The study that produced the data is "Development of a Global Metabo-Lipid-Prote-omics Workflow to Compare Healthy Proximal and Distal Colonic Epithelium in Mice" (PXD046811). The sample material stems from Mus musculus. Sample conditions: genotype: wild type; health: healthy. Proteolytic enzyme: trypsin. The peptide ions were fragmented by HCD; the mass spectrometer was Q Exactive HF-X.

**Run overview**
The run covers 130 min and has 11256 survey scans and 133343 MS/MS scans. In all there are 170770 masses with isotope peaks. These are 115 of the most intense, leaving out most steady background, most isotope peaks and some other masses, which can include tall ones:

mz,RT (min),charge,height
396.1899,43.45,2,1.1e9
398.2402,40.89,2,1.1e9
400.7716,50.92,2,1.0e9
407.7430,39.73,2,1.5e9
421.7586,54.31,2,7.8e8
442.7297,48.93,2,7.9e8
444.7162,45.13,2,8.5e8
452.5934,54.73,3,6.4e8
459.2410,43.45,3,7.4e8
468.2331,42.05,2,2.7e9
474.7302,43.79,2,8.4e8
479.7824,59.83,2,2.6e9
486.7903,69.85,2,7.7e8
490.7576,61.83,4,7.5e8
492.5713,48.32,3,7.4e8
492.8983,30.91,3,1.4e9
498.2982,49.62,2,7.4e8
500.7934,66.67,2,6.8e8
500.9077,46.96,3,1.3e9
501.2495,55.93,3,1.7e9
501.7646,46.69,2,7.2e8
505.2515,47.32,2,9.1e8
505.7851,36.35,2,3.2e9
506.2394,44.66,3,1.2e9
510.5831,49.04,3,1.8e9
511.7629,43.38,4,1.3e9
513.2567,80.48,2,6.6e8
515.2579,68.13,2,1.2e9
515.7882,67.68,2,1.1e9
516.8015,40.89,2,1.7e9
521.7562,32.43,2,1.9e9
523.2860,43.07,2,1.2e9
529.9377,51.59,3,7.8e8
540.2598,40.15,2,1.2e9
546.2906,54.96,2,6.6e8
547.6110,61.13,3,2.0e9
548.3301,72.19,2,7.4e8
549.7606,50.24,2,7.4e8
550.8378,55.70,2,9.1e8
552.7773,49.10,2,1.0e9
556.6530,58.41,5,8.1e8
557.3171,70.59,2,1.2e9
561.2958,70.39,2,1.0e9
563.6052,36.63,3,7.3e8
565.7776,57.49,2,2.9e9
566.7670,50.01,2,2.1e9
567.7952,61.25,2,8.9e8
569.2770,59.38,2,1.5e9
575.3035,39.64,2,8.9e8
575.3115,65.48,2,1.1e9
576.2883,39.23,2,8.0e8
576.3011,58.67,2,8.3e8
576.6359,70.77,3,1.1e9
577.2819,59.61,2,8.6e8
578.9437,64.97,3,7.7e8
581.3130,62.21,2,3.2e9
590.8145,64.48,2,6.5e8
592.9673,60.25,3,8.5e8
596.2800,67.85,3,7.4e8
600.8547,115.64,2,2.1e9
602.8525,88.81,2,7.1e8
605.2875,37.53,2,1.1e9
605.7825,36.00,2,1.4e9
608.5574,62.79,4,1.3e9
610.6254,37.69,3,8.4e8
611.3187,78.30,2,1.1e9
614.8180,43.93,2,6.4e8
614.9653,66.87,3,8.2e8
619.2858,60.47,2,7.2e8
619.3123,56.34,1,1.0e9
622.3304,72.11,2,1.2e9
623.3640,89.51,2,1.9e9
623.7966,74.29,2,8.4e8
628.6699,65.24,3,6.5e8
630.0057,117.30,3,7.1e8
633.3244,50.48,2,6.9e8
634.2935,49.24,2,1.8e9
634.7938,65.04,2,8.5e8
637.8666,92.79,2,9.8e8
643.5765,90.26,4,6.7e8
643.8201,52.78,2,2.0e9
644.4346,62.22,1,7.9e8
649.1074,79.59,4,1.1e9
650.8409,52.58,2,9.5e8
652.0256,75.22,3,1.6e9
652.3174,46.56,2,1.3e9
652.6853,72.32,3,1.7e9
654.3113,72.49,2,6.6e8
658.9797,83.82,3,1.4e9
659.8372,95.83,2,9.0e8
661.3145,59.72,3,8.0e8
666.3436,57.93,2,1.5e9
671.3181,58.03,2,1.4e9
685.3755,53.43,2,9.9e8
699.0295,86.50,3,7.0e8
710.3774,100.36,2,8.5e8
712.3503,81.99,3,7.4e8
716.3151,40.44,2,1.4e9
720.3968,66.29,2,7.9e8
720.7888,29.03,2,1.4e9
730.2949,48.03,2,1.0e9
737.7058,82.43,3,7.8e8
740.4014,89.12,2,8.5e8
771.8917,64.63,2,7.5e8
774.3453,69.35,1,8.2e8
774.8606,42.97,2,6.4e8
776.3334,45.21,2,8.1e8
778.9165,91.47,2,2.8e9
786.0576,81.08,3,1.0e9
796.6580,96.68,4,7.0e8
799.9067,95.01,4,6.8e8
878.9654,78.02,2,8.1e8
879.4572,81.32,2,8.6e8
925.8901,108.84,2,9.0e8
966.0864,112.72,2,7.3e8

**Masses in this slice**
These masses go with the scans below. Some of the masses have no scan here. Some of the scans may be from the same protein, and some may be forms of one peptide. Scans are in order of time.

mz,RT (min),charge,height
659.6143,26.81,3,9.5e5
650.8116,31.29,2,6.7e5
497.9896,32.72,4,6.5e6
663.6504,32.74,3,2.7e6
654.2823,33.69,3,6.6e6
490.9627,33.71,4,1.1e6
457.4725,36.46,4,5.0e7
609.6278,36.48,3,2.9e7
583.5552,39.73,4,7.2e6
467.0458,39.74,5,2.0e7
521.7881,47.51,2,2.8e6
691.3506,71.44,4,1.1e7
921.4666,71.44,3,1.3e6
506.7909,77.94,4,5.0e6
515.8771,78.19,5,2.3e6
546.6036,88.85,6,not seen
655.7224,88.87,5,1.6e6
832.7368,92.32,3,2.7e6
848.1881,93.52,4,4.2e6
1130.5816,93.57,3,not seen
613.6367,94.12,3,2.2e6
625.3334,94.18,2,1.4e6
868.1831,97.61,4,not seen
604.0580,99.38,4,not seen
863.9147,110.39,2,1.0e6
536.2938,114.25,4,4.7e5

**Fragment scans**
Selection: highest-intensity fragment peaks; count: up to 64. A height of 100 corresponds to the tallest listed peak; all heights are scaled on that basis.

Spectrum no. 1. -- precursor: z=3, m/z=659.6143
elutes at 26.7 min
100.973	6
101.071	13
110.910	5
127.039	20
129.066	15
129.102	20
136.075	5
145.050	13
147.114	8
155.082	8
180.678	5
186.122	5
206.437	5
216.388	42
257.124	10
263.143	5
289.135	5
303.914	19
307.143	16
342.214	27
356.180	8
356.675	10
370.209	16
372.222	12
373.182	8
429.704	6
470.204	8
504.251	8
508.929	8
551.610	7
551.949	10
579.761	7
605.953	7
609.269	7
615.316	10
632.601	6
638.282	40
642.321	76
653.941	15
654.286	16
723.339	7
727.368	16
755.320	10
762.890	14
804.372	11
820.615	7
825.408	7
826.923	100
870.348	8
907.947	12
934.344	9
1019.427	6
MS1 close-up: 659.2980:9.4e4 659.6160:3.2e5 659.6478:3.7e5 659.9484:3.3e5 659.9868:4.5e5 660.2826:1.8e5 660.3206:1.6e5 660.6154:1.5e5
Candidates, best first:
* RSENKNEGQDAM(+15.99)MYC(+57.02)K (0.55)
* RSENKNEGQDAMM(+15.99)YC(+57.02)K (0.35)
These differ only in where the modification sits.
Source protein: Neuroplastin (Nptn, P97300)
Peaks accounted for (first sequence): immonium Q = 101.071 | y1-H2O = 129.102 | immonium Y = 136.075 | y1 = 147.114 | y2-H2O = 289.135 | y2 = 307.143 | b6-H2O^2 = 356.180 | b6-NH3^2 = 356.675 | b3 = 373.182 | b7^2 = 429.704 | y3 = 470.204 | b10^2 = 579.761 | b5 = 615.316 | precursor-CH4SO^3 = 638.282 | precursor-NH3^3 = 653.941 | y6-CH4SO = 755.320 | y7-CH4SO = 870.348 | y7 = 934.344

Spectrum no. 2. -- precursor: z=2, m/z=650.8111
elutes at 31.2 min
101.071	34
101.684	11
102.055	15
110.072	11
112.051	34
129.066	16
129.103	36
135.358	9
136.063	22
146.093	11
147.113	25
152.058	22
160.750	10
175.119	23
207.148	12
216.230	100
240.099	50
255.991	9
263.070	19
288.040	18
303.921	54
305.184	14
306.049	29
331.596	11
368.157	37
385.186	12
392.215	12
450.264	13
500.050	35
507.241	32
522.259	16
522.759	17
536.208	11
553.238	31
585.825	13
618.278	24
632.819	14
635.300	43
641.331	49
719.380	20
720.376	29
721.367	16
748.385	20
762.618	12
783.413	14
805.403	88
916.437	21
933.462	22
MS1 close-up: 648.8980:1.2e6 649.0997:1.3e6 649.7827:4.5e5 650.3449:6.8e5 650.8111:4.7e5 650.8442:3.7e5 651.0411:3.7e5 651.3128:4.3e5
Candidates, best first:
* (-17.03)-QQQQGLQDSSAK (0.99)
Source protein: Protein POF1B (Pof1b, Q8K4L4)
Peaks accounted for: immonium Q = 101.071 | y1-H2O = 129.103 | y1 = 147.113 | b2 = 240.099 | y3 = 305.184 | b3 = 368.157 | int(QQQ) = 385.186 | y4 = 392.215 | y5 = 507.241 | y10-H2O^2 = 522.259 | y10-H2O^2 13C = 522.759 | b5-NH3 = 536.208 | b5 = 553.238 | y6-NH3 = 618.278 | y6 = 635.300 | y7 = 748.385 | y8 = 805.403 | y9-NH3 = 916.437 | y9 = 933.462

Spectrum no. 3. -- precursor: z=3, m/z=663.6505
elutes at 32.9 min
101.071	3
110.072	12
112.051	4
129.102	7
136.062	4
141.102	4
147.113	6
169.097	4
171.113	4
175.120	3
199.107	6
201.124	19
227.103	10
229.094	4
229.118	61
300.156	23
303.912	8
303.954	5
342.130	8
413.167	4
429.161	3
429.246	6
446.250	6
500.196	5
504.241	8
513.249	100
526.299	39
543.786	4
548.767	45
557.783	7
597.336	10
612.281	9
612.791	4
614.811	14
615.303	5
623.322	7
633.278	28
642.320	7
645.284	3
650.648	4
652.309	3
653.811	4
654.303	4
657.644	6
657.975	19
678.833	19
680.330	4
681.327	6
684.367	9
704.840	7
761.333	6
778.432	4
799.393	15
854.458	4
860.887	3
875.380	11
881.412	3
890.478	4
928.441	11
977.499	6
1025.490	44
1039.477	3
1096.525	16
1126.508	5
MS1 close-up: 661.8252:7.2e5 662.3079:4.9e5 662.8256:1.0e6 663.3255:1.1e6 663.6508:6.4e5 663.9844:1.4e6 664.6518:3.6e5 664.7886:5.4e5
Candidates, best first:
* LRQEIYSSHNQPSC(+57.02)GGR (0.90)
Source protein: Protein POF1B (Pof1b, Q8K4L4)
Peaks accounted for: immonium Q = 101.071 | immonium H = 110.072 | y1 = 175.120 | b9^2 = 557.783 | b10^2 = 614.811 | y6 = 633.278 | precursor-H2O^3 = 657.644 | precursor-NH3^3 = 657.975 | b11^2 = 678.833 | y7 = 761.333 | y8 = 875.380 | b7 = 890.478 | b8 = 977.499
Likely also present: VEAPEDSAPPGQK, 2+, precursor 662.82. Ions: y1 = 147.113 | b2 = 229.118 | b3 = 300.156 | y4 = 429.246 | y5 = 526.299 | y6 = 597.336 | y7 = 684.367 | y8 = 799.393 | y9 = 928.441 | y10 = 1025.490 | y11 = 1096.525

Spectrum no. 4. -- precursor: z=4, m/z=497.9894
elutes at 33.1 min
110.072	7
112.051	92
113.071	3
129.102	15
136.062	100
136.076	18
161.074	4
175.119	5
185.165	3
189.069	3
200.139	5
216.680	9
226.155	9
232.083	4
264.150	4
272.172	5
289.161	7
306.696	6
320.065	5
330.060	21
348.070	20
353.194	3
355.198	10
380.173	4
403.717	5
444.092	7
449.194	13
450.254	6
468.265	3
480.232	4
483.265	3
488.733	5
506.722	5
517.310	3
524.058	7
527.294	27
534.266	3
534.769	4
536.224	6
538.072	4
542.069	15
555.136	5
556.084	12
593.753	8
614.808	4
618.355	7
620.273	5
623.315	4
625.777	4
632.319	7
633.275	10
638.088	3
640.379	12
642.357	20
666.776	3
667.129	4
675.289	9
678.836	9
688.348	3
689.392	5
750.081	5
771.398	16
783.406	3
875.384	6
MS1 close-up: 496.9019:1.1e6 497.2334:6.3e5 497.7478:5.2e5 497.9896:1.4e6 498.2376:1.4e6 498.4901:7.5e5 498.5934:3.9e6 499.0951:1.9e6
The same neutral mass as scan 3, at another charge and at about the same time. The peaks in common include scan 3's b10^2, b11^2, y1, y6 and y8.
Candidates, best first:
* LRQEIYSSHNQPSC(+57.02)GGR (0.99)
Source protein: Protein POF1B (Pof1b, Q8K4L4)
Peaks accounted for: immonium H = 110.072 | immonium Y = 136.076 | y1 = 175.119 | b4^2 = 264.150 | y3 = 289.161 | y4 = 449.194 | y9^2 = 506.722 | b4 = 527.294 | y5 = 536.224 | y11^2 = 593.753 | b10^2 = 614.808 | y6 = 633.275 | b5 = 640.379 | y12-NH3^2 = 666.776 | y12^2 = 675.289 | b11^2 = 678.836 | y8 = 875.384

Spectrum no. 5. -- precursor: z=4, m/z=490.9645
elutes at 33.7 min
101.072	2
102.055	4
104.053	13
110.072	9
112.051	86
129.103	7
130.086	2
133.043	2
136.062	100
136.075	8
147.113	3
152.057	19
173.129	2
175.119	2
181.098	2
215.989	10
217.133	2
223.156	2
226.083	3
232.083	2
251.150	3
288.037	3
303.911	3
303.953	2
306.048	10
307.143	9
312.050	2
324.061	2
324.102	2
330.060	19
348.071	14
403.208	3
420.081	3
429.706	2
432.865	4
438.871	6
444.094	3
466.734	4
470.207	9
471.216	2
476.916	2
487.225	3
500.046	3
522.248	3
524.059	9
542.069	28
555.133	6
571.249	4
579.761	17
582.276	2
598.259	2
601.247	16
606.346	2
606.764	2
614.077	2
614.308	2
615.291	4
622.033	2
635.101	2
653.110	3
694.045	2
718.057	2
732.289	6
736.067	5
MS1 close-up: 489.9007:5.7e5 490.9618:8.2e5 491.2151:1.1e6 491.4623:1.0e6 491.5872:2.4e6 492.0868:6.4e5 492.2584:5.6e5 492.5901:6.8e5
Candidates, best first:
* RSENKNEGQDAMMYC(+57.02)K (0.99)
Source protein: Neuroplastin (Nptn, P97300)
Peaks accounted for: immonium Q = 101.072 | immonium E = 102.055 | immonium M = 104.053 | y1-H2O = 129.103 | y1-NH3 = 130.086 | immonium C(cam) = 133.043 | immonium Y = 136.075 | y1 = 147.113 | y2 = 307.143 | b7^2 = 429.706 | y3 = 470.207 | b4 = 487.225 | b9^2 = 522.248 | b10-NH3^2 = 571.249 | b10^2 = 579.761 | y4 = 601.247 | b11-NH3^2 = 606.764 | y5 = 732.289

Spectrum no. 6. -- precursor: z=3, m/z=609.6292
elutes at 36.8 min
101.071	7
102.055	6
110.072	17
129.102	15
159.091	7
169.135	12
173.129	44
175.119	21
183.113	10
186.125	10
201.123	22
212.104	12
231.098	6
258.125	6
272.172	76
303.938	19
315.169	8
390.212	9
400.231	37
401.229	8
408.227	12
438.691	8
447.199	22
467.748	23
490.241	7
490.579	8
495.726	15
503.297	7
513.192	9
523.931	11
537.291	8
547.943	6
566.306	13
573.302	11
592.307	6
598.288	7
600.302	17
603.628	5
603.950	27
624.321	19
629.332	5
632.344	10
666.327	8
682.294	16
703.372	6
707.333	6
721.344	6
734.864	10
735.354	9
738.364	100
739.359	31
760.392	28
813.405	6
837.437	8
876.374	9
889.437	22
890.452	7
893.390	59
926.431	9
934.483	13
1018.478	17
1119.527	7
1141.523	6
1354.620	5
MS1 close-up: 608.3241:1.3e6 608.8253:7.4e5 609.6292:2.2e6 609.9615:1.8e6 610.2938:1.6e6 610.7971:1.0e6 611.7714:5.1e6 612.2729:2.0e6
Candidates, best first:
* WATHGEPNPVNSHPQR (0.99)
Source protein: Glutamine--fructose-6-phosphate aminotransferase [isomerizing] 1 (Gfpt1, P47856)
Peaks accounted for: immonium Q = 101.071 | immonium E = 102.055 | immonium H = 110.072 | immonium W = 159.091 | y1 = 175.119 | int(PN) = 212.104 | b2 = 258.125 | y3 = 400.231 | int(PNPV) = 408.227 | b8-NH3^2 = 438.691 | b8^2 = 447.199 | y8^2 = 467.748 | y13^3 = 490.241 | y13^3 13C = 490.579 | b9^2 = 495.726 | y4 = 537.291 | y10^2 = 573.302 | precursor-H2O^3 = 603.628 | precursor-NH3^3 = 603.950 | y5 = 624.321 | y12^2 = 666.327 | b6 = 682.294 | y6-NH3 = 721.344 | y13^2 = 734.864 | y6 = 738.364 | y7 = 837.437 | b8-NH3 = 876.374 | b8 = 893.390 | y8 = 934.483
Likely also present: VTEEGAELSQR, 2+, precursor 609.80. Ions: b2 = 201.123 | y3 = 390.212 | y4 = 503.297 | y6 = 703.372 | y7 = 760.392 | y8 = 889.437 | y9 = 1018.478 | y10 = 1119.527

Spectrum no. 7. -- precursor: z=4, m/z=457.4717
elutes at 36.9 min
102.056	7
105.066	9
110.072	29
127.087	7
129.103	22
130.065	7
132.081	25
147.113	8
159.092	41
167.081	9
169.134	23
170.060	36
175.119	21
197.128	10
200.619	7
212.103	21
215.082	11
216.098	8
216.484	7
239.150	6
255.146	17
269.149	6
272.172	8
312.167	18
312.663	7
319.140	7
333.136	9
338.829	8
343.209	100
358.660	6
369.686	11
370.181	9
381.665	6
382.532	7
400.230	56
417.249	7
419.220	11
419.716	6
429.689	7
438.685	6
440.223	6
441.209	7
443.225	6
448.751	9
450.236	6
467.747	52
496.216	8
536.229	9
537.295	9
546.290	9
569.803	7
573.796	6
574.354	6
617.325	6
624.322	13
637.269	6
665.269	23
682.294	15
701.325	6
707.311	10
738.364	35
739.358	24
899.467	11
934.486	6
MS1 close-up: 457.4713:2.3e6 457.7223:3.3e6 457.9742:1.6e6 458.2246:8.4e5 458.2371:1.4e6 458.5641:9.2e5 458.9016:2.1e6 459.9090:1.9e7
Same neutral mass as scan 6, in a different charge state and at about the same time. Recurring here: scan 6's b6, y1, y3, y4, y5, y6, y8 and y8^2.
Candidates, best first:
* WATHGEPNPVNSHPQR (0.99)
Source protein: Glutamine--fructose-6-phosphate aminotransferase [isomerizing] 1 (Gfpt1, P47856)
Peaks accounted for: immonium E = 102.056 | immonium H = 110.072 | immonium W = 159.092 | y1 = 175.119 | y3^2 = 200.619 | y4^2 = 269.149 | y8^3 = 312.167 | y5^2 = 312.663 | y6^2 = 369.686 | y10^3 = 382.532 | y3 = 400.230 | y7^2 = 419.220 | b8-NH3^2 = 438.685 | y8^2 = 467.747 | y4 = 537.295 | y5 = 624.322 | b6 = 682.294 | y6 = 738.364 | y8 = 934.486

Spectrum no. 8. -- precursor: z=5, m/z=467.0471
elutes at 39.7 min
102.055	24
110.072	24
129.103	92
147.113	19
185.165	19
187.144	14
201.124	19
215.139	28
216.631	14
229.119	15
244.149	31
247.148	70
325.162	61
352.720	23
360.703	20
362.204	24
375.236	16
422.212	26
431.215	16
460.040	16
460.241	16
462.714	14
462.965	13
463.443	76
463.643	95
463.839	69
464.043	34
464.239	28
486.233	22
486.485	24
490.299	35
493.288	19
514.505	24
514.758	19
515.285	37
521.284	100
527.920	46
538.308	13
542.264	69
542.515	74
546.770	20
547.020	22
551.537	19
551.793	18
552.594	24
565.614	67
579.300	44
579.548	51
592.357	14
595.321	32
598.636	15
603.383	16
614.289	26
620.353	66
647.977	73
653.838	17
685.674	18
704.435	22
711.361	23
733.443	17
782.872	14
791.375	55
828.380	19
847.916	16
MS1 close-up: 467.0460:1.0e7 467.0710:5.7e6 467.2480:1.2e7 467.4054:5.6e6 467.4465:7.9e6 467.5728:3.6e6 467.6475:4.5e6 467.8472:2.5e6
Candidates, best first:
* QGRPVVIC(+57.02)DKEDTETIKNTK (0.99)
Source protein: Glutamine--fructose-6-phosphate aminotransferase [isomerizing] 1 (Gfpt1, P47856)
Peaks accounted for: immonium E = 102.055 | y1-H2O = 129.103 | y1 = 147.113 | int(TI-CO) = 187.144 | int(TI) = 215.139 | b3-NH3 = 325.162 | y6^2 = 352.720 | y3 = 362.204 | b4-NH3 = 422.212 | precursor-H2O^5 = 463.443 | precursor-NH3^5 = 463.643 | precursor-NH3^5 13C = 463.839 | precursor-NH3^5 13C2 = 464.043 | precursor-NH3^5 13C3 = 464.239 | y4 = 490.299 | b5-NH3 = 521.284 | y13^3 = 527.920 | b5 = 538.308 | y14^3 = 565.614 | y15^3 = 598.636 | y5 = 603.383 | b6-NH3 = 620.353 | y6 = 704.435 | y12^2 = 711.361 | b7-NH3 = 733.443 | y13^2 = 791.375 | y14^2 = 847.916

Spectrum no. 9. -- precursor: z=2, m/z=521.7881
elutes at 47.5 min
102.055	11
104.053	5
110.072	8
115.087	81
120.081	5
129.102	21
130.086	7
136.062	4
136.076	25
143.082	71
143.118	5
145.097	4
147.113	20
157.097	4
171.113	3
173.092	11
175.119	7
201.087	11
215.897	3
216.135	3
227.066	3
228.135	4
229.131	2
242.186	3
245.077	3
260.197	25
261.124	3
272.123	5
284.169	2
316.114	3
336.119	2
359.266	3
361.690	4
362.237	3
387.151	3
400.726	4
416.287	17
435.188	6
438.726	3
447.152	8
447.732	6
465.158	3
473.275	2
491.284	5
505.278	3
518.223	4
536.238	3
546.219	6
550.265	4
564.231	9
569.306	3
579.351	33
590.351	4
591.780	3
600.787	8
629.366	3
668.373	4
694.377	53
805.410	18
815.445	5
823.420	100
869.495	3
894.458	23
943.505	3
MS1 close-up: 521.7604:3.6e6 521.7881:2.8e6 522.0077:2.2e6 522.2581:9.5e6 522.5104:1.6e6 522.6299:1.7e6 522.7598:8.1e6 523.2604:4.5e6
Candidates, best first:
* VGAFVDAVHK (0.90)
Source protein: Uroporphyrinogen decarboxylase (Urod, P70697)
Peaks accounted for: immonium H = 110.072 | immonium F = 120.081 | a2 = 129.102 | y1-NH3 = 130.086 | y1 = 147.113 | b2 = 157.097 | b3 = 228.135 | y2 = 284.169 | y5 = 569.306 | y6 = 668.373 | y7 = 815.445 | y9 = 943.505

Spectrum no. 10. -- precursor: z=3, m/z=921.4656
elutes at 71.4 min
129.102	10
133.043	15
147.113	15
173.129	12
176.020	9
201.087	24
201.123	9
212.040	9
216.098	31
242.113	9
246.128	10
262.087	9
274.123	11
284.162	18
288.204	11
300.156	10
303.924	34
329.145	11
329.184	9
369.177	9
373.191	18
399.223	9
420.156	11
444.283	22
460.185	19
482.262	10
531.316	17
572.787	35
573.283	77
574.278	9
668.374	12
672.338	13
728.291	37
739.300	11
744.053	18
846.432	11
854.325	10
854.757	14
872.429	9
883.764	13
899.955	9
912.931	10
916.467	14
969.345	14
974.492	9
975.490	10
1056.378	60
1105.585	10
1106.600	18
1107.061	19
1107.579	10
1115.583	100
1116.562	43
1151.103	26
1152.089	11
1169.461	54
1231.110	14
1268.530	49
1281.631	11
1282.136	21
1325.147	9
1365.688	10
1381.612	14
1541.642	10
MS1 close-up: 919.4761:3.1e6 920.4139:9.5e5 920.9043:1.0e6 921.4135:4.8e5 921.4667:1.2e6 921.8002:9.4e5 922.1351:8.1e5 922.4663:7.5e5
Candidates, best first:
* ISTC(+57.02)APSTLHITQNAEQELHSPTVK (0.90)
Source protein: Protein POF1B (Pof1b, Q8K4L4)
Peaks accounted for: y1-H2O = 129.102 | immonium C(cam) = 133.043 | y1 = 147.113 | a2 = 173.129 | b2 = 201.123 | b3-H2O = 284.162 | int(AEQ) = 329.145 | int(PSTL) = 399.223 | int(STC(+57.02)A) = 420.156 | y4 = 444.283 | y5 = 531.316 | y6 = 668.374 | y23^3 = 854.757 | y24^3 = 883.764 | y16^2 = 916.467 | y20-NH3^2 = 1107.061 | y20^2 = 1115.583 | y21^2 = 1151.103 | y22^2 = 1231.110 | y23^2 = 1281.631 | y23^2 13C = 1282.136 | y24^2 = 1325.147
Likely also present: EAVC(+57.02)IVLSDDTC(+57.02)SDEK, 2+, precursor 920.91. Ions: b2 = 201.087 | b3 = 300.156 | b4 = 460.185 | b6 = 672.338 | y7 = 854.325 | y8 = 969.345 | y9 = 1056.378 | y10 = 1169.461 | y11 = 1268.530 | y12 = 1381.612 | y13 = 1541.642

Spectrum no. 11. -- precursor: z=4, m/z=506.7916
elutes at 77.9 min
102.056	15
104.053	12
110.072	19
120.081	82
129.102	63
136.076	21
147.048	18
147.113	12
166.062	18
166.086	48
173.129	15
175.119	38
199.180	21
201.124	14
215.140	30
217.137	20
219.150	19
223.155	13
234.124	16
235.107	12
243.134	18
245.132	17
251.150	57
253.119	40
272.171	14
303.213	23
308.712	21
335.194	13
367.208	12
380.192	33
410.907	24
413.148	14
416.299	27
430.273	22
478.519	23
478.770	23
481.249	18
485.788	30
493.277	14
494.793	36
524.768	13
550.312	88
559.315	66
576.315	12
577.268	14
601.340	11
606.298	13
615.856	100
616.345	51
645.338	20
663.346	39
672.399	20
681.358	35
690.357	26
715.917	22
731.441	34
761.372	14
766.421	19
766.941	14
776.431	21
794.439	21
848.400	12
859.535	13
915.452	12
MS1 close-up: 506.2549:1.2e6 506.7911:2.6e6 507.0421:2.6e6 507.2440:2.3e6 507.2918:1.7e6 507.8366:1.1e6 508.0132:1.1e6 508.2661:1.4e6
Candidates, best first:
* LHELTSLLEEKDSLIKR (0.99)
Source protein: Protein POF1B (Pof1b, Q8K4L4)
Peaks accounted for: immonium E = 102.056 | immonium H = 110.072 | int(SL-CO) = 173.129 | y1 = 175.119 | int(SL) = 201.124 | int(LT) = 215.140 | a2 = 223.155 | int(EL) = 243.134 | b2 = 251.150 | y2 = 303.213 | y5^2 = 308.712 | b3 = 380.192 | y10^3 = 410.907 | y3 = 416.299 | y7^2 = 430.273 | y16^4 = 478.519 | y16^4 13C = 478.770 | y8-H2O^2 = 485.788 | b4 = 493.277 | y8^2 = 494.793 | y9-H2O^2 = 550.312 | y9^2 = 559.315 | b5-H2O = 576.315 | y10^2 = 615.856 | b6-H2O = 663.346 | y11^2 = 672.399 | b6 = 681.358 | y12^2 = 715.917 | y6 = 731.441 | b7-H2O = 776.431 | b7 = 794.439 | y7 = 859.535

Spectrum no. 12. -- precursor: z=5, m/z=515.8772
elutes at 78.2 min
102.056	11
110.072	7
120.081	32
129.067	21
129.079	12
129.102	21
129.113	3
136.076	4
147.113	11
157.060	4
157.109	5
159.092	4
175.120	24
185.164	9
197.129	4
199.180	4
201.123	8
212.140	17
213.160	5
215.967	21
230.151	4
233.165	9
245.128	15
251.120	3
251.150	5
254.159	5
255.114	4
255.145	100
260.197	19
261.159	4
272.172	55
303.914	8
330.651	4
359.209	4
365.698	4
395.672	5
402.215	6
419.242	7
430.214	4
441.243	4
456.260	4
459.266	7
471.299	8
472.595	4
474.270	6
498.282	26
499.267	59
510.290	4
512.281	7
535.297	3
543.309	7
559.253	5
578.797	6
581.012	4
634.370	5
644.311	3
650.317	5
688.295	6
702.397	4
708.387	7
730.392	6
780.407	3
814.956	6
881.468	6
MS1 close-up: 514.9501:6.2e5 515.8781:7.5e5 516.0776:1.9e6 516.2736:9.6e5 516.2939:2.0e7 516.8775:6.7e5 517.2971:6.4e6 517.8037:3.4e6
Candidates, best first:
* SDKNNEFIVIHNGIITNYKDLK (0.90)
Source protein: Glutamine--fructose-6-phosphate aminotransferase [isomerizing] 1 (Gfpt1, P47856)
Peaks accounted for: immonium E = 102.056 | immonium H = 110.072 | immonium F = 120.081 | y1-H2O = 129.102 | immonium Y = 136.076 | y1 = 147.113 | y2 = 260.197 | y7^2 = 441.243 | y12^3 = 472.595 | y13^3 = 510.290 | precursor-H2O^5 = 512.281 | y14^3 = 543.309 | b5 = 559.253 | y15^3 = 581.012 | b6 = 688.295 | y12^2 = 708.387 | y7 = 881.468

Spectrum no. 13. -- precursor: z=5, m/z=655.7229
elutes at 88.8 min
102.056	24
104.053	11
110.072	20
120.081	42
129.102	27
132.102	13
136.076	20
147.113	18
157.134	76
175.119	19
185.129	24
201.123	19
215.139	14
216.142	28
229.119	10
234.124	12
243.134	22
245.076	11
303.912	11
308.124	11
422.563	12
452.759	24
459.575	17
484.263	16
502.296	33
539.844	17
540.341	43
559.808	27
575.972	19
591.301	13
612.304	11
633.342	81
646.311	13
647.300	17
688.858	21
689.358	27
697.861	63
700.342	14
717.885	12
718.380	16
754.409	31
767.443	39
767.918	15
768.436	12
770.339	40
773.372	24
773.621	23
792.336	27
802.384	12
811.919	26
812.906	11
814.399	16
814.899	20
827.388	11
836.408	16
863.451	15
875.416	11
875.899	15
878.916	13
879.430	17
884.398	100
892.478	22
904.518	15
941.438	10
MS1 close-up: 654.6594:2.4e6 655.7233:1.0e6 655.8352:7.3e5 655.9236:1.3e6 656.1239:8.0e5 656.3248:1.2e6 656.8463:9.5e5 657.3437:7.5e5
Candidates, best first:
* ALDEEVHKQQDMDLDIEFDVHLGIAHTR (0.90)
Source protein: Glutamine--fructose-6-phosphate aminotransferase [isomerizing] 1 (Gfpt1, P47856)
Peaks accounted for: immonium E = 102.056 | immonium M = 104.053 | immonium H = 110.072 | immonium F = 120.081 | a2 = 157.134 | y1 = 175.119 | b2 = 185.129 | int(LD-CO) = 201.123 | int(IE-CO) = 215.139 | int(LD) = 229.119 | y4-NH3^2 = 234.124 | int(IE) = 243.134 | int(DE) = 245.076 | y11^3 = 422.563 | y8^2 = 452.759 | y4 = 484.263 | y9^2 = 502.296 | y10^2 = 559.808 | y11^2 = 633.342 | b11^2 = 647.300 | y12-H2O^2 = 688.858 | y12-NH3^2 = 689.358 | y12^2 = 697.861 | y13^2 = 754.409 | y7 = 767.443 | b13^2 = 770.339 | y14^2 = 811.919 | b15^2 = 884.398 | y8 = 904.518

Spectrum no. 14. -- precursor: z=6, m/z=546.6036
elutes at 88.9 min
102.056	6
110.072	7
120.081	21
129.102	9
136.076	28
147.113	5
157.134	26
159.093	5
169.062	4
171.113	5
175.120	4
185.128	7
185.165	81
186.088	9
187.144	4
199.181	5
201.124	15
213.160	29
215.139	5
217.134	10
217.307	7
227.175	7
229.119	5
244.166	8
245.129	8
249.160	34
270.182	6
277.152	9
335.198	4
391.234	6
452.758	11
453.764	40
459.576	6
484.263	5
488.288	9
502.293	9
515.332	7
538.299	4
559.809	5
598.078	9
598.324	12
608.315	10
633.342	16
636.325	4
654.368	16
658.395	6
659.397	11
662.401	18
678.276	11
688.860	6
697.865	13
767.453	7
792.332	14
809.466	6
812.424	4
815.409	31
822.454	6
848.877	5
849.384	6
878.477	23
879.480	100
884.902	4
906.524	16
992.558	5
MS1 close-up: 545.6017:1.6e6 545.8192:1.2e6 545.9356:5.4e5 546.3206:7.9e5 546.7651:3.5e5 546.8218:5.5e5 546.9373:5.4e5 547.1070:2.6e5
Same neutral mass as scan 13, at another charge and at about the same time. The peaks in common include scan 13's y1, y4, y7, y8^2, y9^2, y10^2, y11^2 and y12^2.
Candidates, best first:
* ALDEEVHKQQDMDLDIEFDVHLGIAHTR (0.90)
Source protein: Glutamine--fructose-6-phosphate aminotransferase [isomerizing] 1 (Gfpt1, P47856)
Peaks accounted for: immonium E = 102.056 | immonium H = 110.072 | immonium F = 120.081 | a2 = 157.134 | y1 = 175.120 | b2 = 185.128 | y9^3 = 335.198 | y8^2 = 452.758 | y4 = 484.263 | y9^2 = 502.293 | y10^2 = 559.809 | y11^2 = 633.342 | y6 = 654.368 | y12-H2O^2 = 688.860 | y12^2 = 697.865 | y7 = 767.453
Likely also present: VIGYGLPFPK, 2+, precursor 545.82. Ions: y1 = 147.113 | b2 = 213.160 | y2 = 244.166 | b3 = 270.182 | y3 = 391.234 | y4 = 488.288 | y6 = 658.395 | y8 = 878.477

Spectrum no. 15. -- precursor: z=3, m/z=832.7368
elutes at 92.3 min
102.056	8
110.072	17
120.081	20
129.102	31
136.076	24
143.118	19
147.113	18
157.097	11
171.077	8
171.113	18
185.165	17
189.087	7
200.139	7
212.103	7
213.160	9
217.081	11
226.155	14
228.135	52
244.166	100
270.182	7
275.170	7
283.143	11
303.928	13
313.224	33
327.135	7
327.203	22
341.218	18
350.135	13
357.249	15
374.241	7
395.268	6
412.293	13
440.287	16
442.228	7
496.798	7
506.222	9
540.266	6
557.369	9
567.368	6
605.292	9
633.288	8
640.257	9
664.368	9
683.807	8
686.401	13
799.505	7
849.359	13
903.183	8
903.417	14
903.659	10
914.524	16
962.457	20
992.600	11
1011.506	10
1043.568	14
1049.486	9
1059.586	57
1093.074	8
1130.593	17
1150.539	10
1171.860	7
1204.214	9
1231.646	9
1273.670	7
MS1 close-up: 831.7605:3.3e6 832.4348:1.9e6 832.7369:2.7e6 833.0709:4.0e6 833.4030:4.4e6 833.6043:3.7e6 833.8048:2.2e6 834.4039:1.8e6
Candidates, best first:
* IGGSKQDFESTDTSEDIESLIPK (0.99)
Source protein: Protein POF1B (Pof1b, Q8K4L4)
Peaks accounted for: immonium E = 102.056 | immonium F = 120.081 | y1-H2O = 129.102 | a2 = 143.118 | y1 = 147.113 | int(ST-H2O) = 171.077 | b2 = 171.113 | int(ST) = 189.087 | a3 = 200.139 | int(ES) = 217.081 | y2-H2O = 226.155 | b3 = 228.135 | y2 = 244.166 | y5-H2O^2 = 270.182 | y3 = 357.249 | y5 = 557.369 | b12^2 = 633.288 | b13^2 = 683.807 | y6 = 686.401 | y7 = 799.505 | b16^2 = 849.359 | y8 = 914.524 | b9 = 962.457 | y9 = 1043.568 | b10 = 1049.486 | y10 = 1130.593 | b11 = 1150.539 | y11 = 1231.646

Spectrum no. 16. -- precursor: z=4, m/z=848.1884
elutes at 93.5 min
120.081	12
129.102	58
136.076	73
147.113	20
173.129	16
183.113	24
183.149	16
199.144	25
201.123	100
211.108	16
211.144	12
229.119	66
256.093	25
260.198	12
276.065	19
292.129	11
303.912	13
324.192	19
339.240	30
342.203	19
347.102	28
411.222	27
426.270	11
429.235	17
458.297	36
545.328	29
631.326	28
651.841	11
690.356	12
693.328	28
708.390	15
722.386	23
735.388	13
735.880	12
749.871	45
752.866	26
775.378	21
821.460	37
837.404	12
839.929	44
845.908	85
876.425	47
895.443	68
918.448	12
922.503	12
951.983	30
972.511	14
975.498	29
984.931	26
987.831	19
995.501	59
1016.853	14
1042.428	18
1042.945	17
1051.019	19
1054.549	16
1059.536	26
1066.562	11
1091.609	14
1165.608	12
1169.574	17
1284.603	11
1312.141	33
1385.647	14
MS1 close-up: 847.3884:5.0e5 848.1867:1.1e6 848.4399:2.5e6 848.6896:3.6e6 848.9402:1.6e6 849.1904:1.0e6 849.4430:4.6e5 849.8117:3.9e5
Candidates, best first:
* EVLSPLKPASSYQSLVWSDHSQELYSPTLK (0.99)
Source protein: Protein POF1B (Pof1b, Q8K4L4)
Peaks accounted for: y1-H2O = 129.102 | immonium Y = 136.076 | y1 = 147.113 | int(PL-CO) = 183.149 | a2 = 201.123 | b2-H2O = 211.108 | int(PL) = 211.144 | b2 = 229.119 | y2 = 260.198 | int(YQ) = 292.129 | b3-H2O = 324.192 | int(PLK) = 339.240 | b3 = 342.203 | b4-H2O = 411.222 | int(SPLK) = 426.270 | b4 = 429.235 | y4 = 458.297 | y5 = 545.328 | y11^2 = 651.841 | y6 = 708.390 | b14-H2O^2 = 735.388 | b14-NH3^2 = 735.880 | y13^2 = 752.866 | y14-NH3^2 = 837.404 | y14^2 = 845.908 | y15^2 = 895.443 | y16^2 = 951.983 | y26^3 = 987.831 | y17^2 = 995.501 | y27^3 = 1016.853 | y18-NH3^2 = 1051.019 | y28^3 = 1054.549 | y18^2 = 1059.536 | b11-H2O = 1091.609 | y10 = 1165.608 | y23^2 = 1312.141

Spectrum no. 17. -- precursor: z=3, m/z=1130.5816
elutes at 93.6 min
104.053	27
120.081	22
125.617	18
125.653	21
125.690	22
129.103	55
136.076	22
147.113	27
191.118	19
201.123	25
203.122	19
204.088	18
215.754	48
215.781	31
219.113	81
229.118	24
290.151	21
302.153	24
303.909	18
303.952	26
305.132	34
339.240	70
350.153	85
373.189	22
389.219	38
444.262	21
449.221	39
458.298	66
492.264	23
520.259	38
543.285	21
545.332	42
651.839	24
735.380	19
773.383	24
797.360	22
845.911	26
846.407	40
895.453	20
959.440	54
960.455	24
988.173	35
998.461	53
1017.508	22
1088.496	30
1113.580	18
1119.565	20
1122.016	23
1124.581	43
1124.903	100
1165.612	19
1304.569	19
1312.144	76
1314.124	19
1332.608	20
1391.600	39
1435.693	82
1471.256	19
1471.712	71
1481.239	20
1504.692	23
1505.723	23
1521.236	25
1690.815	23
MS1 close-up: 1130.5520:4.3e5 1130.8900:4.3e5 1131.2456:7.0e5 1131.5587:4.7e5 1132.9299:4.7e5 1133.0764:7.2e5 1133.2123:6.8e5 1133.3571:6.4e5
Same neutral mass as scan 16, at another charge and at about the same time. Recurring here: scan 16's y1, y4, y5, y10, y11^2, y14^2, y15^2 and y23^2.
Candidates, best first:
* EVLSPLKPASSYQSLVWSDHSQELYSPTLK (0.90)
Source protein: Protein POF1B (Pof1b, Q8K4L4)
Peaks accounted for: y1-H2O = 129.103 | immonium Y = 136.076 | y1 = 147.113 | a2 = 201.123 | b2 = 229.118 | int(PLK) = 339.240 | int(VWS) = 373.189 | y4 = 458.298 | y5 = 545.332 | y11^2 = 651.839 | b14-H2O^2 = 735.380 | y14^2 = 845.911 | y14^2 13C = 846.407 | y15^2 = 895.453 | precursor-H2O^3 = 1124.581 | precursor-NH3^3 = 1124.903 | y10 = 1165.612 | y23^2 = 1312.144 | y26^2 = 1481.239 | y14 = 1690.815

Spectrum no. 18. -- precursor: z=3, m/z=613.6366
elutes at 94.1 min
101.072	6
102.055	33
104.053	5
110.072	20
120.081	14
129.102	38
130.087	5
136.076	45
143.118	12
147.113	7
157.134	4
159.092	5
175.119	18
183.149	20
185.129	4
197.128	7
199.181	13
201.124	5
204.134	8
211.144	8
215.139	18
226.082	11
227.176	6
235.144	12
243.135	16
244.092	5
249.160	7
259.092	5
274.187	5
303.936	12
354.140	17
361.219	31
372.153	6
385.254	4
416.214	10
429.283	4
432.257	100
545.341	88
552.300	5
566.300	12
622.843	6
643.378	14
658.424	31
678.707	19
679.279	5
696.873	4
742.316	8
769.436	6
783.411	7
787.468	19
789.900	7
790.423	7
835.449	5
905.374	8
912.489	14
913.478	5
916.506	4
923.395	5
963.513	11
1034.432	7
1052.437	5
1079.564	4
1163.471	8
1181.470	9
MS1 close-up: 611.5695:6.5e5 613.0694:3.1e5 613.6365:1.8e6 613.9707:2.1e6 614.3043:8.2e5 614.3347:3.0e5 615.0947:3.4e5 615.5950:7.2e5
Candidates, best first:
* ENQMKEYEELLASVR (0.99)
Source protein: Protein POF1B (Pof1b, Q8K4L4)
Peaks accounted for: immonium Q = 101.072 | a1 = 102.055 | immonium M = 104.053 | immonium Y = 136.076 | int(LA-CO) = 157.134 | y1 = 175.119 | int(LA) = 185.129 | int(LL-CO) = 199.181 | int(EL-CO) = 215.139 | b2-H2O = 226.082 | int(LL) = 227.176 | int(EL) = 243.135 | b2 = 244.092 | int(EE) = 259.092 | y2 = 274.187 | b3-H2O = 354.140 | y3 = 361.219 | b3 = 372.153 | y4 = 432.257 | y5 = 545.341 | y6 = 658.424 | b6-H2O = 742.316 | y7 = 787.468 | y13-NH3^2 = 789.900 | b7-H2O = 905.374 | y8 = 916.506 | b7 = 923.395 | b8-H2O = 1034.432 | b8 = 1052.437 | y9 = 1079.564 | b9-H2O = 1163.471 | b9 = 1181.470

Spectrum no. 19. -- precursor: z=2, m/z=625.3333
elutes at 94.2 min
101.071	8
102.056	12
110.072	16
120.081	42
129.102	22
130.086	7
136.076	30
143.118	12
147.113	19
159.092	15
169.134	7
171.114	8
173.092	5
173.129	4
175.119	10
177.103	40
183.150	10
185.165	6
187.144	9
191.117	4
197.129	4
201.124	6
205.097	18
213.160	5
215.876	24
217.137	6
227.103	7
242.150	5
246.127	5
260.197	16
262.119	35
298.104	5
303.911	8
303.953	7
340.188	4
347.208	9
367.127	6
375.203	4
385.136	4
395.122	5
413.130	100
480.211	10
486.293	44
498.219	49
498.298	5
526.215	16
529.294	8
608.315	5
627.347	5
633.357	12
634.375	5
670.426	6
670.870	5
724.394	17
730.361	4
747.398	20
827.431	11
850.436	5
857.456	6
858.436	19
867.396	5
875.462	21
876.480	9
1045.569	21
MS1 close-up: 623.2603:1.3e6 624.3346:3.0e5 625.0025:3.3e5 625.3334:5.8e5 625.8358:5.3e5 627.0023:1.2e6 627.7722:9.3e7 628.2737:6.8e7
Candidates, best first:
* GFGLQNFPELK (0.99)
Source protein: Uroporphyrinogen decarboxylase (Urod, P70697)
Peaks accounted for: immonium Q = 101.071 | immonium E = 102.056 | immonium F = 120.081 | y1-H2O = 129.102 | y1-NH3 = 130.086 | y1 = 147.113 | a2 = 177.103 | b2 = 205.097 | y2 = 260.197 | b3 = 262.119 | int(PEL) = 340.188 | a4 = 347.208 | b4 = 375.203 | y4 = 486.293 | y5 = 633.357 | y6 = 747.398 | y7-H2O = 857.456 | y7-NH3 = 858.436 | y7 = 875.462 | y9 = 1045.569

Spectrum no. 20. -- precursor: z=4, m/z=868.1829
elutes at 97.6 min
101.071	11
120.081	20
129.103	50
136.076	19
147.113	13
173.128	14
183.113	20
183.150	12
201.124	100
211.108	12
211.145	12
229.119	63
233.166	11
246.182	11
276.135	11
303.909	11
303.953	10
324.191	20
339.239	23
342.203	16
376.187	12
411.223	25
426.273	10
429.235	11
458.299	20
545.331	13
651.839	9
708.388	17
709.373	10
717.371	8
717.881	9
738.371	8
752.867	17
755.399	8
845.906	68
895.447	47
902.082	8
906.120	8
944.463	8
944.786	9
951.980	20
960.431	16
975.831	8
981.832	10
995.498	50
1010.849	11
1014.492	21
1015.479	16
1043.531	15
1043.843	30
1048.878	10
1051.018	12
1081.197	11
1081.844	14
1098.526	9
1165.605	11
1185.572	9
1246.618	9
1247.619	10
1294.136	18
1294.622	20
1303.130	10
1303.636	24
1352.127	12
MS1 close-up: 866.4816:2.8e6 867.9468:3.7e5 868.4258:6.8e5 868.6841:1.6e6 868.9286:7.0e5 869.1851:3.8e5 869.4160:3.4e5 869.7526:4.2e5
Candidates, best first:
* EVLSPLKPAS(+79.97)SYQSLVWSDHSQELYSPTLK (0.45)
* EVLSPLKPASS(+79.97)YQSLVWSDHSQELYSPTLK (0.40)
* EVLSPLKPASSY(+79.97)QSLVWSDHSQELYSPTLK (0.10)
These differ only in where the modification sits.
Source protein: Protein POF1B (Pof1b, Q8K4L4)
Peaks accounted for (first sequence): immonium Q = 101.071 | y1-H2O = 129.103 | immonium Y = 136.076 | y1 = 147.113 | int(PL-CO) = 183.150 | a2 = 201.124 | b2-H2O = 211.108 | int(PL) = 211.145 | b2 = 229.119 | b3-H2O = 324.191 | int(PLK) = 339.239 | b3 = 342.203 | b4-H2O = 411.223 | int(SPLK) = 426.273 | b4 = 429.235 | y4 = 458.299 | y5 = 545.331 | y11^2 = 651.839 | y6 = 708.388 | y13^2 = 752.867 | y14^2 = 845.906 | y15^2 = 895.447 | y16^2 = 951.980 | y17^2 = 995.498 | y26^3 = 1014.492 | y18-NH3^2 = 1051.018 | y28^3 = 1081.197 | y10 = 1165.605 | y23-H3PO4^2 = 1303.130 | y23-H3PO4^2 13C = 1303.636 | y23^2 = 1352.127

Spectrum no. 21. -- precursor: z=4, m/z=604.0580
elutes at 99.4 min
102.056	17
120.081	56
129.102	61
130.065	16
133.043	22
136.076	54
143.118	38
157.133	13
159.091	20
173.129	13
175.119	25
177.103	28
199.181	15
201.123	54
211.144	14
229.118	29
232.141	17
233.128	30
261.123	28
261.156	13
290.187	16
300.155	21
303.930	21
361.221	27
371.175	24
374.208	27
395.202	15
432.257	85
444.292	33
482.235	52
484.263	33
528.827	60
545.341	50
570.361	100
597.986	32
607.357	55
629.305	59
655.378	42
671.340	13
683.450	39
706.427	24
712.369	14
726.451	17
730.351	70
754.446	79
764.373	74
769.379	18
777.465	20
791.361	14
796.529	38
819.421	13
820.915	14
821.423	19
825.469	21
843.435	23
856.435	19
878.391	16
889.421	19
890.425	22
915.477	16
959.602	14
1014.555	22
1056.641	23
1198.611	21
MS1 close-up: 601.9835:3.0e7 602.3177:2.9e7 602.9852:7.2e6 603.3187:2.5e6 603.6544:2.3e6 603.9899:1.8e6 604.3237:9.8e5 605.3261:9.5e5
Compared with scan 18, the neutral mass is about 574.31 Da heavier. The peaks in common include that scan's y1, y3, y4 and y5.
Candidates, best first:
* DLAFKENQMKEYEELLASVR (0.90)
Source protein: Protein POF1B (Pof1b, Q8K4L4)
Peaks accounted for: immonium E = 102.056 | immonium F = 120.081 | immonium Y = 136.076 | y1 = 175.119 | a2 = 201.123 | b2 = 229.118 | b3 = 300.155 | y3 = 361.221 | y4 = 432.257 | y5 = 545.341 | b14^2 = 878.391
Likely also present: C(+57.02)PLLKPWALTFSYGR, 3+, precursor 603.66. Ions: y2 = 232.141 | b3 = 371.175 | y3 = 395.202 | y4 = 482.235 | y5 = 629.305 | y6 = 730.351 | y7 = 843.435

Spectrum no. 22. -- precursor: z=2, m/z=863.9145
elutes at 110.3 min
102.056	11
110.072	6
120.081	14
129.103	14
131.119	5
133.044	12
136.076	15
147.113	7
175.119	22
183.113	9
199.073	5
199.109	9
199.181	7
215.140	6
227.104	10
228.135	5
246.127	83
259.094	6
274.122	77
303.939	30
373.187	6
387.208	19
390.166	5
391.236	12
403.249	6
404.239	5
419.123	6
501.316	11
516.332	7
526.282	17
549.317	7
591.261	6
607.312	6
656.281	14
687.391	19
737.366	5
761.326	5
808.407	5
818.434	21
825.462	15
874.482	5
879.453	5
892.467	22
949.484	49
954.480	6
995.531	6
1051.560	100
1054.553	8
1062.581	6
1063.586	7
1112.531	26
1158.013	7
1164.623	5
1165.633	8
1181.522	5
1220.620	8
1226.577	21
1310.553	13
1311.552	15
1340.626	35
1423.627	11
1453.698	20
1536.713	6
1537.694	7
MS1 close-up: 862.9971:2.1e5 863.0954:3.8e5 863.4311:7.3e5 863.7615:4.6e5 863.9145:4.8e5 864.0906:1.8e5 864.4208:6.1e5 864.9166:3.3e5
Candidates, best first:
* C(+57.02)LLNNYMMWNLVR (0.99)
Source protein: Endothelin-converting enzyme 1 (Ece1, Q4PZA2)
Peaks accounted for: a1 = 133.044 | immonium Y = 136.076 | y1 = 175.119 | int(LN) = 228.135 | a2 = 246.127 | b2 = 274.122 | b3 = 387.208 | y4 = 501.316 | y5 = 687.391 | b6-NH3 = 761.326 | y6 = 818.434 | y7 = 949.484 | y8 = 1112.531 | y9 = 1226.577 | y10 = 1340.626 | y11 = 1453.698
Likely also present: RVFIM(+15.99)DNC(+57.02)EELIPEYLNFIR, 3+, precursor 863.10. Ions: b4 = 516.332 | y4 = 549.317 | y6 = 825.462 | y8 = 1051.560 | b10 = 1310.553 | b11 = 1423.627 | b12 = 1536.713

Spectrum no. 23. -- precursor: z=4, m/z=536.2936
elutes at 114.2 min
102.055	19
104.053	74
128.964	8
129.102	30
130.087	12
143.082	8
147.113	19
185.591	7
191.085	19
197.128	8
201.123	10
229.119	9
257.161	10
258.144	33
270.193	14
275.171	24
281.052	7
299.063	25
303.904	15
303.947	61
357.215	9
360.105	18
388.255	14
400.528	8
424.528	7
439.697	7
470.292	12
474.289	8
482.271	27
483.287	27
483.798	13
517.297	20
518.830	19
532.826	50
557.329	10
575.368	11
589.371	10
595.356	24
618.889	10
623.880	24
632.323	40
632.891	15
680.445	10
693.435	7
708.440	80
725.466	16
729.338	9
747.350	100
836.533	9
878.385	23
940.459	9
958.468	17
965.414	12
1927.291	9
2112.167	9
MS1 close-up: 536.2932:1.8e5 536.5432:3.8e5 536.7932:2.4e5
Candidates, best first:
* RLPDLIKEVLSMDDEIQK (0.99)
Source protein: Glutamine--fructose-6-phosphate aminotransferase [isomerizing] 1 (Gfpt1, P47856)
Peaks accounted for: immonium E = 102.055 | immonium M = 104.053 | y1-H2O = 129.102 | y1-NH3 = 130.087 | y1 = 147.113 | int(LS) = 201.123 | int(DL) = 229.119 | y2-H2O = 257.161 | y2-NH3 = 258.144 | b2 = 270.193 | y2 = 275.171 | int(KEV) = 357.215 | int(DDE) = 360.105 | y3 = 388.255 | y7^2 = 439.697 | b8-H2O^2 = 474.289 | b4 = 482.271 | b8^2 = 483.287 | y4 = 517.297 | b9^2 = 532.826 | b10^2 = 589.371 | b5 = 595.356 | b11-H2O^2 = 623.880 | y5 = 632.323 | b11^2 = 632.891 | a6 = 680.445 | b6 = 708.440 | y6-H2O = 729.338 | y6 = 747.350 | b7 = 836.533 | y7 = 878.385 | y8 = 965.414

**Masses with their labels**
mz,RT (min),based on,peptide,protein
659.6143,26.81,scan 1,RSENKNEGQDAM(+15.99)MYC(+57.02)K (site uncertain),Nptn
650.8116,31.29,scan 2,(-17.03)-QQQQGLQDSSAK,Pof1b
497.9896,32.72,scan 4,LRQEIYSSHNQPSC(+57.02)GGR,Pof1b
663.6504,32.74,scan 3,LRQEIYSSHNQPSC(+57.02)GGR,Pof1b
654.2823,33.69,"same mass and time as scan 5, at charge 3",RSENKNEGQDAMMYC(+57.02)K,Nptn
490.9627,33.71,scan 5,RSENKNEGQDAMMYC(+57.02)K,Nptn
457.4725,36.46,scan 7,WATHGEPNPVNSHPQR,Gfpt1
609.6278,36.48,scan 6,WATHGEPNPVNSHPQR,Gfpt1
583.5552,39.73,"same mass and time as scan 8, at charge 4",QGRPVVIC(+57.02)DKEDTETIKNTK,Gfpt1
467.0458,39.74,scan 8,QGRPVVIC(+57.02)DKEDTETIKNTK,Gfpt1
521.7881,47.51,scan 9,VGAFVDAVHK,Urod
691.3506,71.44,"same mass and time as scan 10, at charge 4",ISTC(+57.02)APSTLHITQNAEQELHSPTVK,Pof1b
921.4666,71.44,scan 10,ISTC(+57.02)APSTLHITQNAEQELHSPTVK,Pof1b
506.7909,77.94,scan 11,LHELTSLLEEKDSLIKR,Pof1b
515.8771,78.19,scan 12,SDKNNEFIVIHNGIITNYKDLK,Gfpt1
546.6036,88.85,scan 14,ALDEEVHKQQDMDLDIEFDVHLGIAHTR,Gfpt1
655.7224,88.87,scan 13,ALDEEVHKQQDMDLDIEFDVHLGIAHTR,Gfpt1
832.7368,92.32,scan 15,IGGSKQDFESTDTSEDIESLIPK,Pof1b
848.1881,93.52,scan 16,EVLSPLKPASSYQSLVWSDHSQELYSPTLK,Pof1b
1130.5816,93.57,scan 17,EVLSPLKPASSYQSLVWSDHSQELYSPTLK,Pof1b
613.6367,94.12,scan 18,ENQMKEYEELLASVR,Pof1b
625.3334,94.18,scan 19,GFGLQNFPELK,Urod
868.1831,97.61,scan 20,EVLSPLKPAS(+79.97)SYQSLVWSDHSQELYSPTLK (site uncertain),Pof1b
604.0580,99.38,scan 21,DLAFKENQMKEYEELLASVR,Pof1b
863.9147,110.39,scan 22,C(+57.02)LLNNYMMWNLVR,Ece1
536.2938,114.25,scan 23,RLPDLIKEVLSMDDEIQK,Gfpt1

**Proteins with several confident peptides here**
- Scans 2, 3, 4, 10, 11, 15, 16, 17, 18, 20 and 21: 8 peptides of Protein POF1B (Pof1b, Q8K4L4). These scans cover residues 74-128, 280-302, 360-379, 384-395, 501-517 and 525-541 of its 587 residues.
- Scans 6, 7, 8, 12, 13, 14 and 23: 5 peptides of Glutamine--fructose-6-phosphate aminotransferase [isomerizing] 1 (Gfpt1, P47856). These scans cover residues 68-133, 528-545 and 629-648 of its 697 residues.
- Scans 9 and 19: 2 peptides of Uroporphyrinogen decarboxylase (Urod, P70697). These scans cover residues 5-15 and 350-359 of its 367 residues.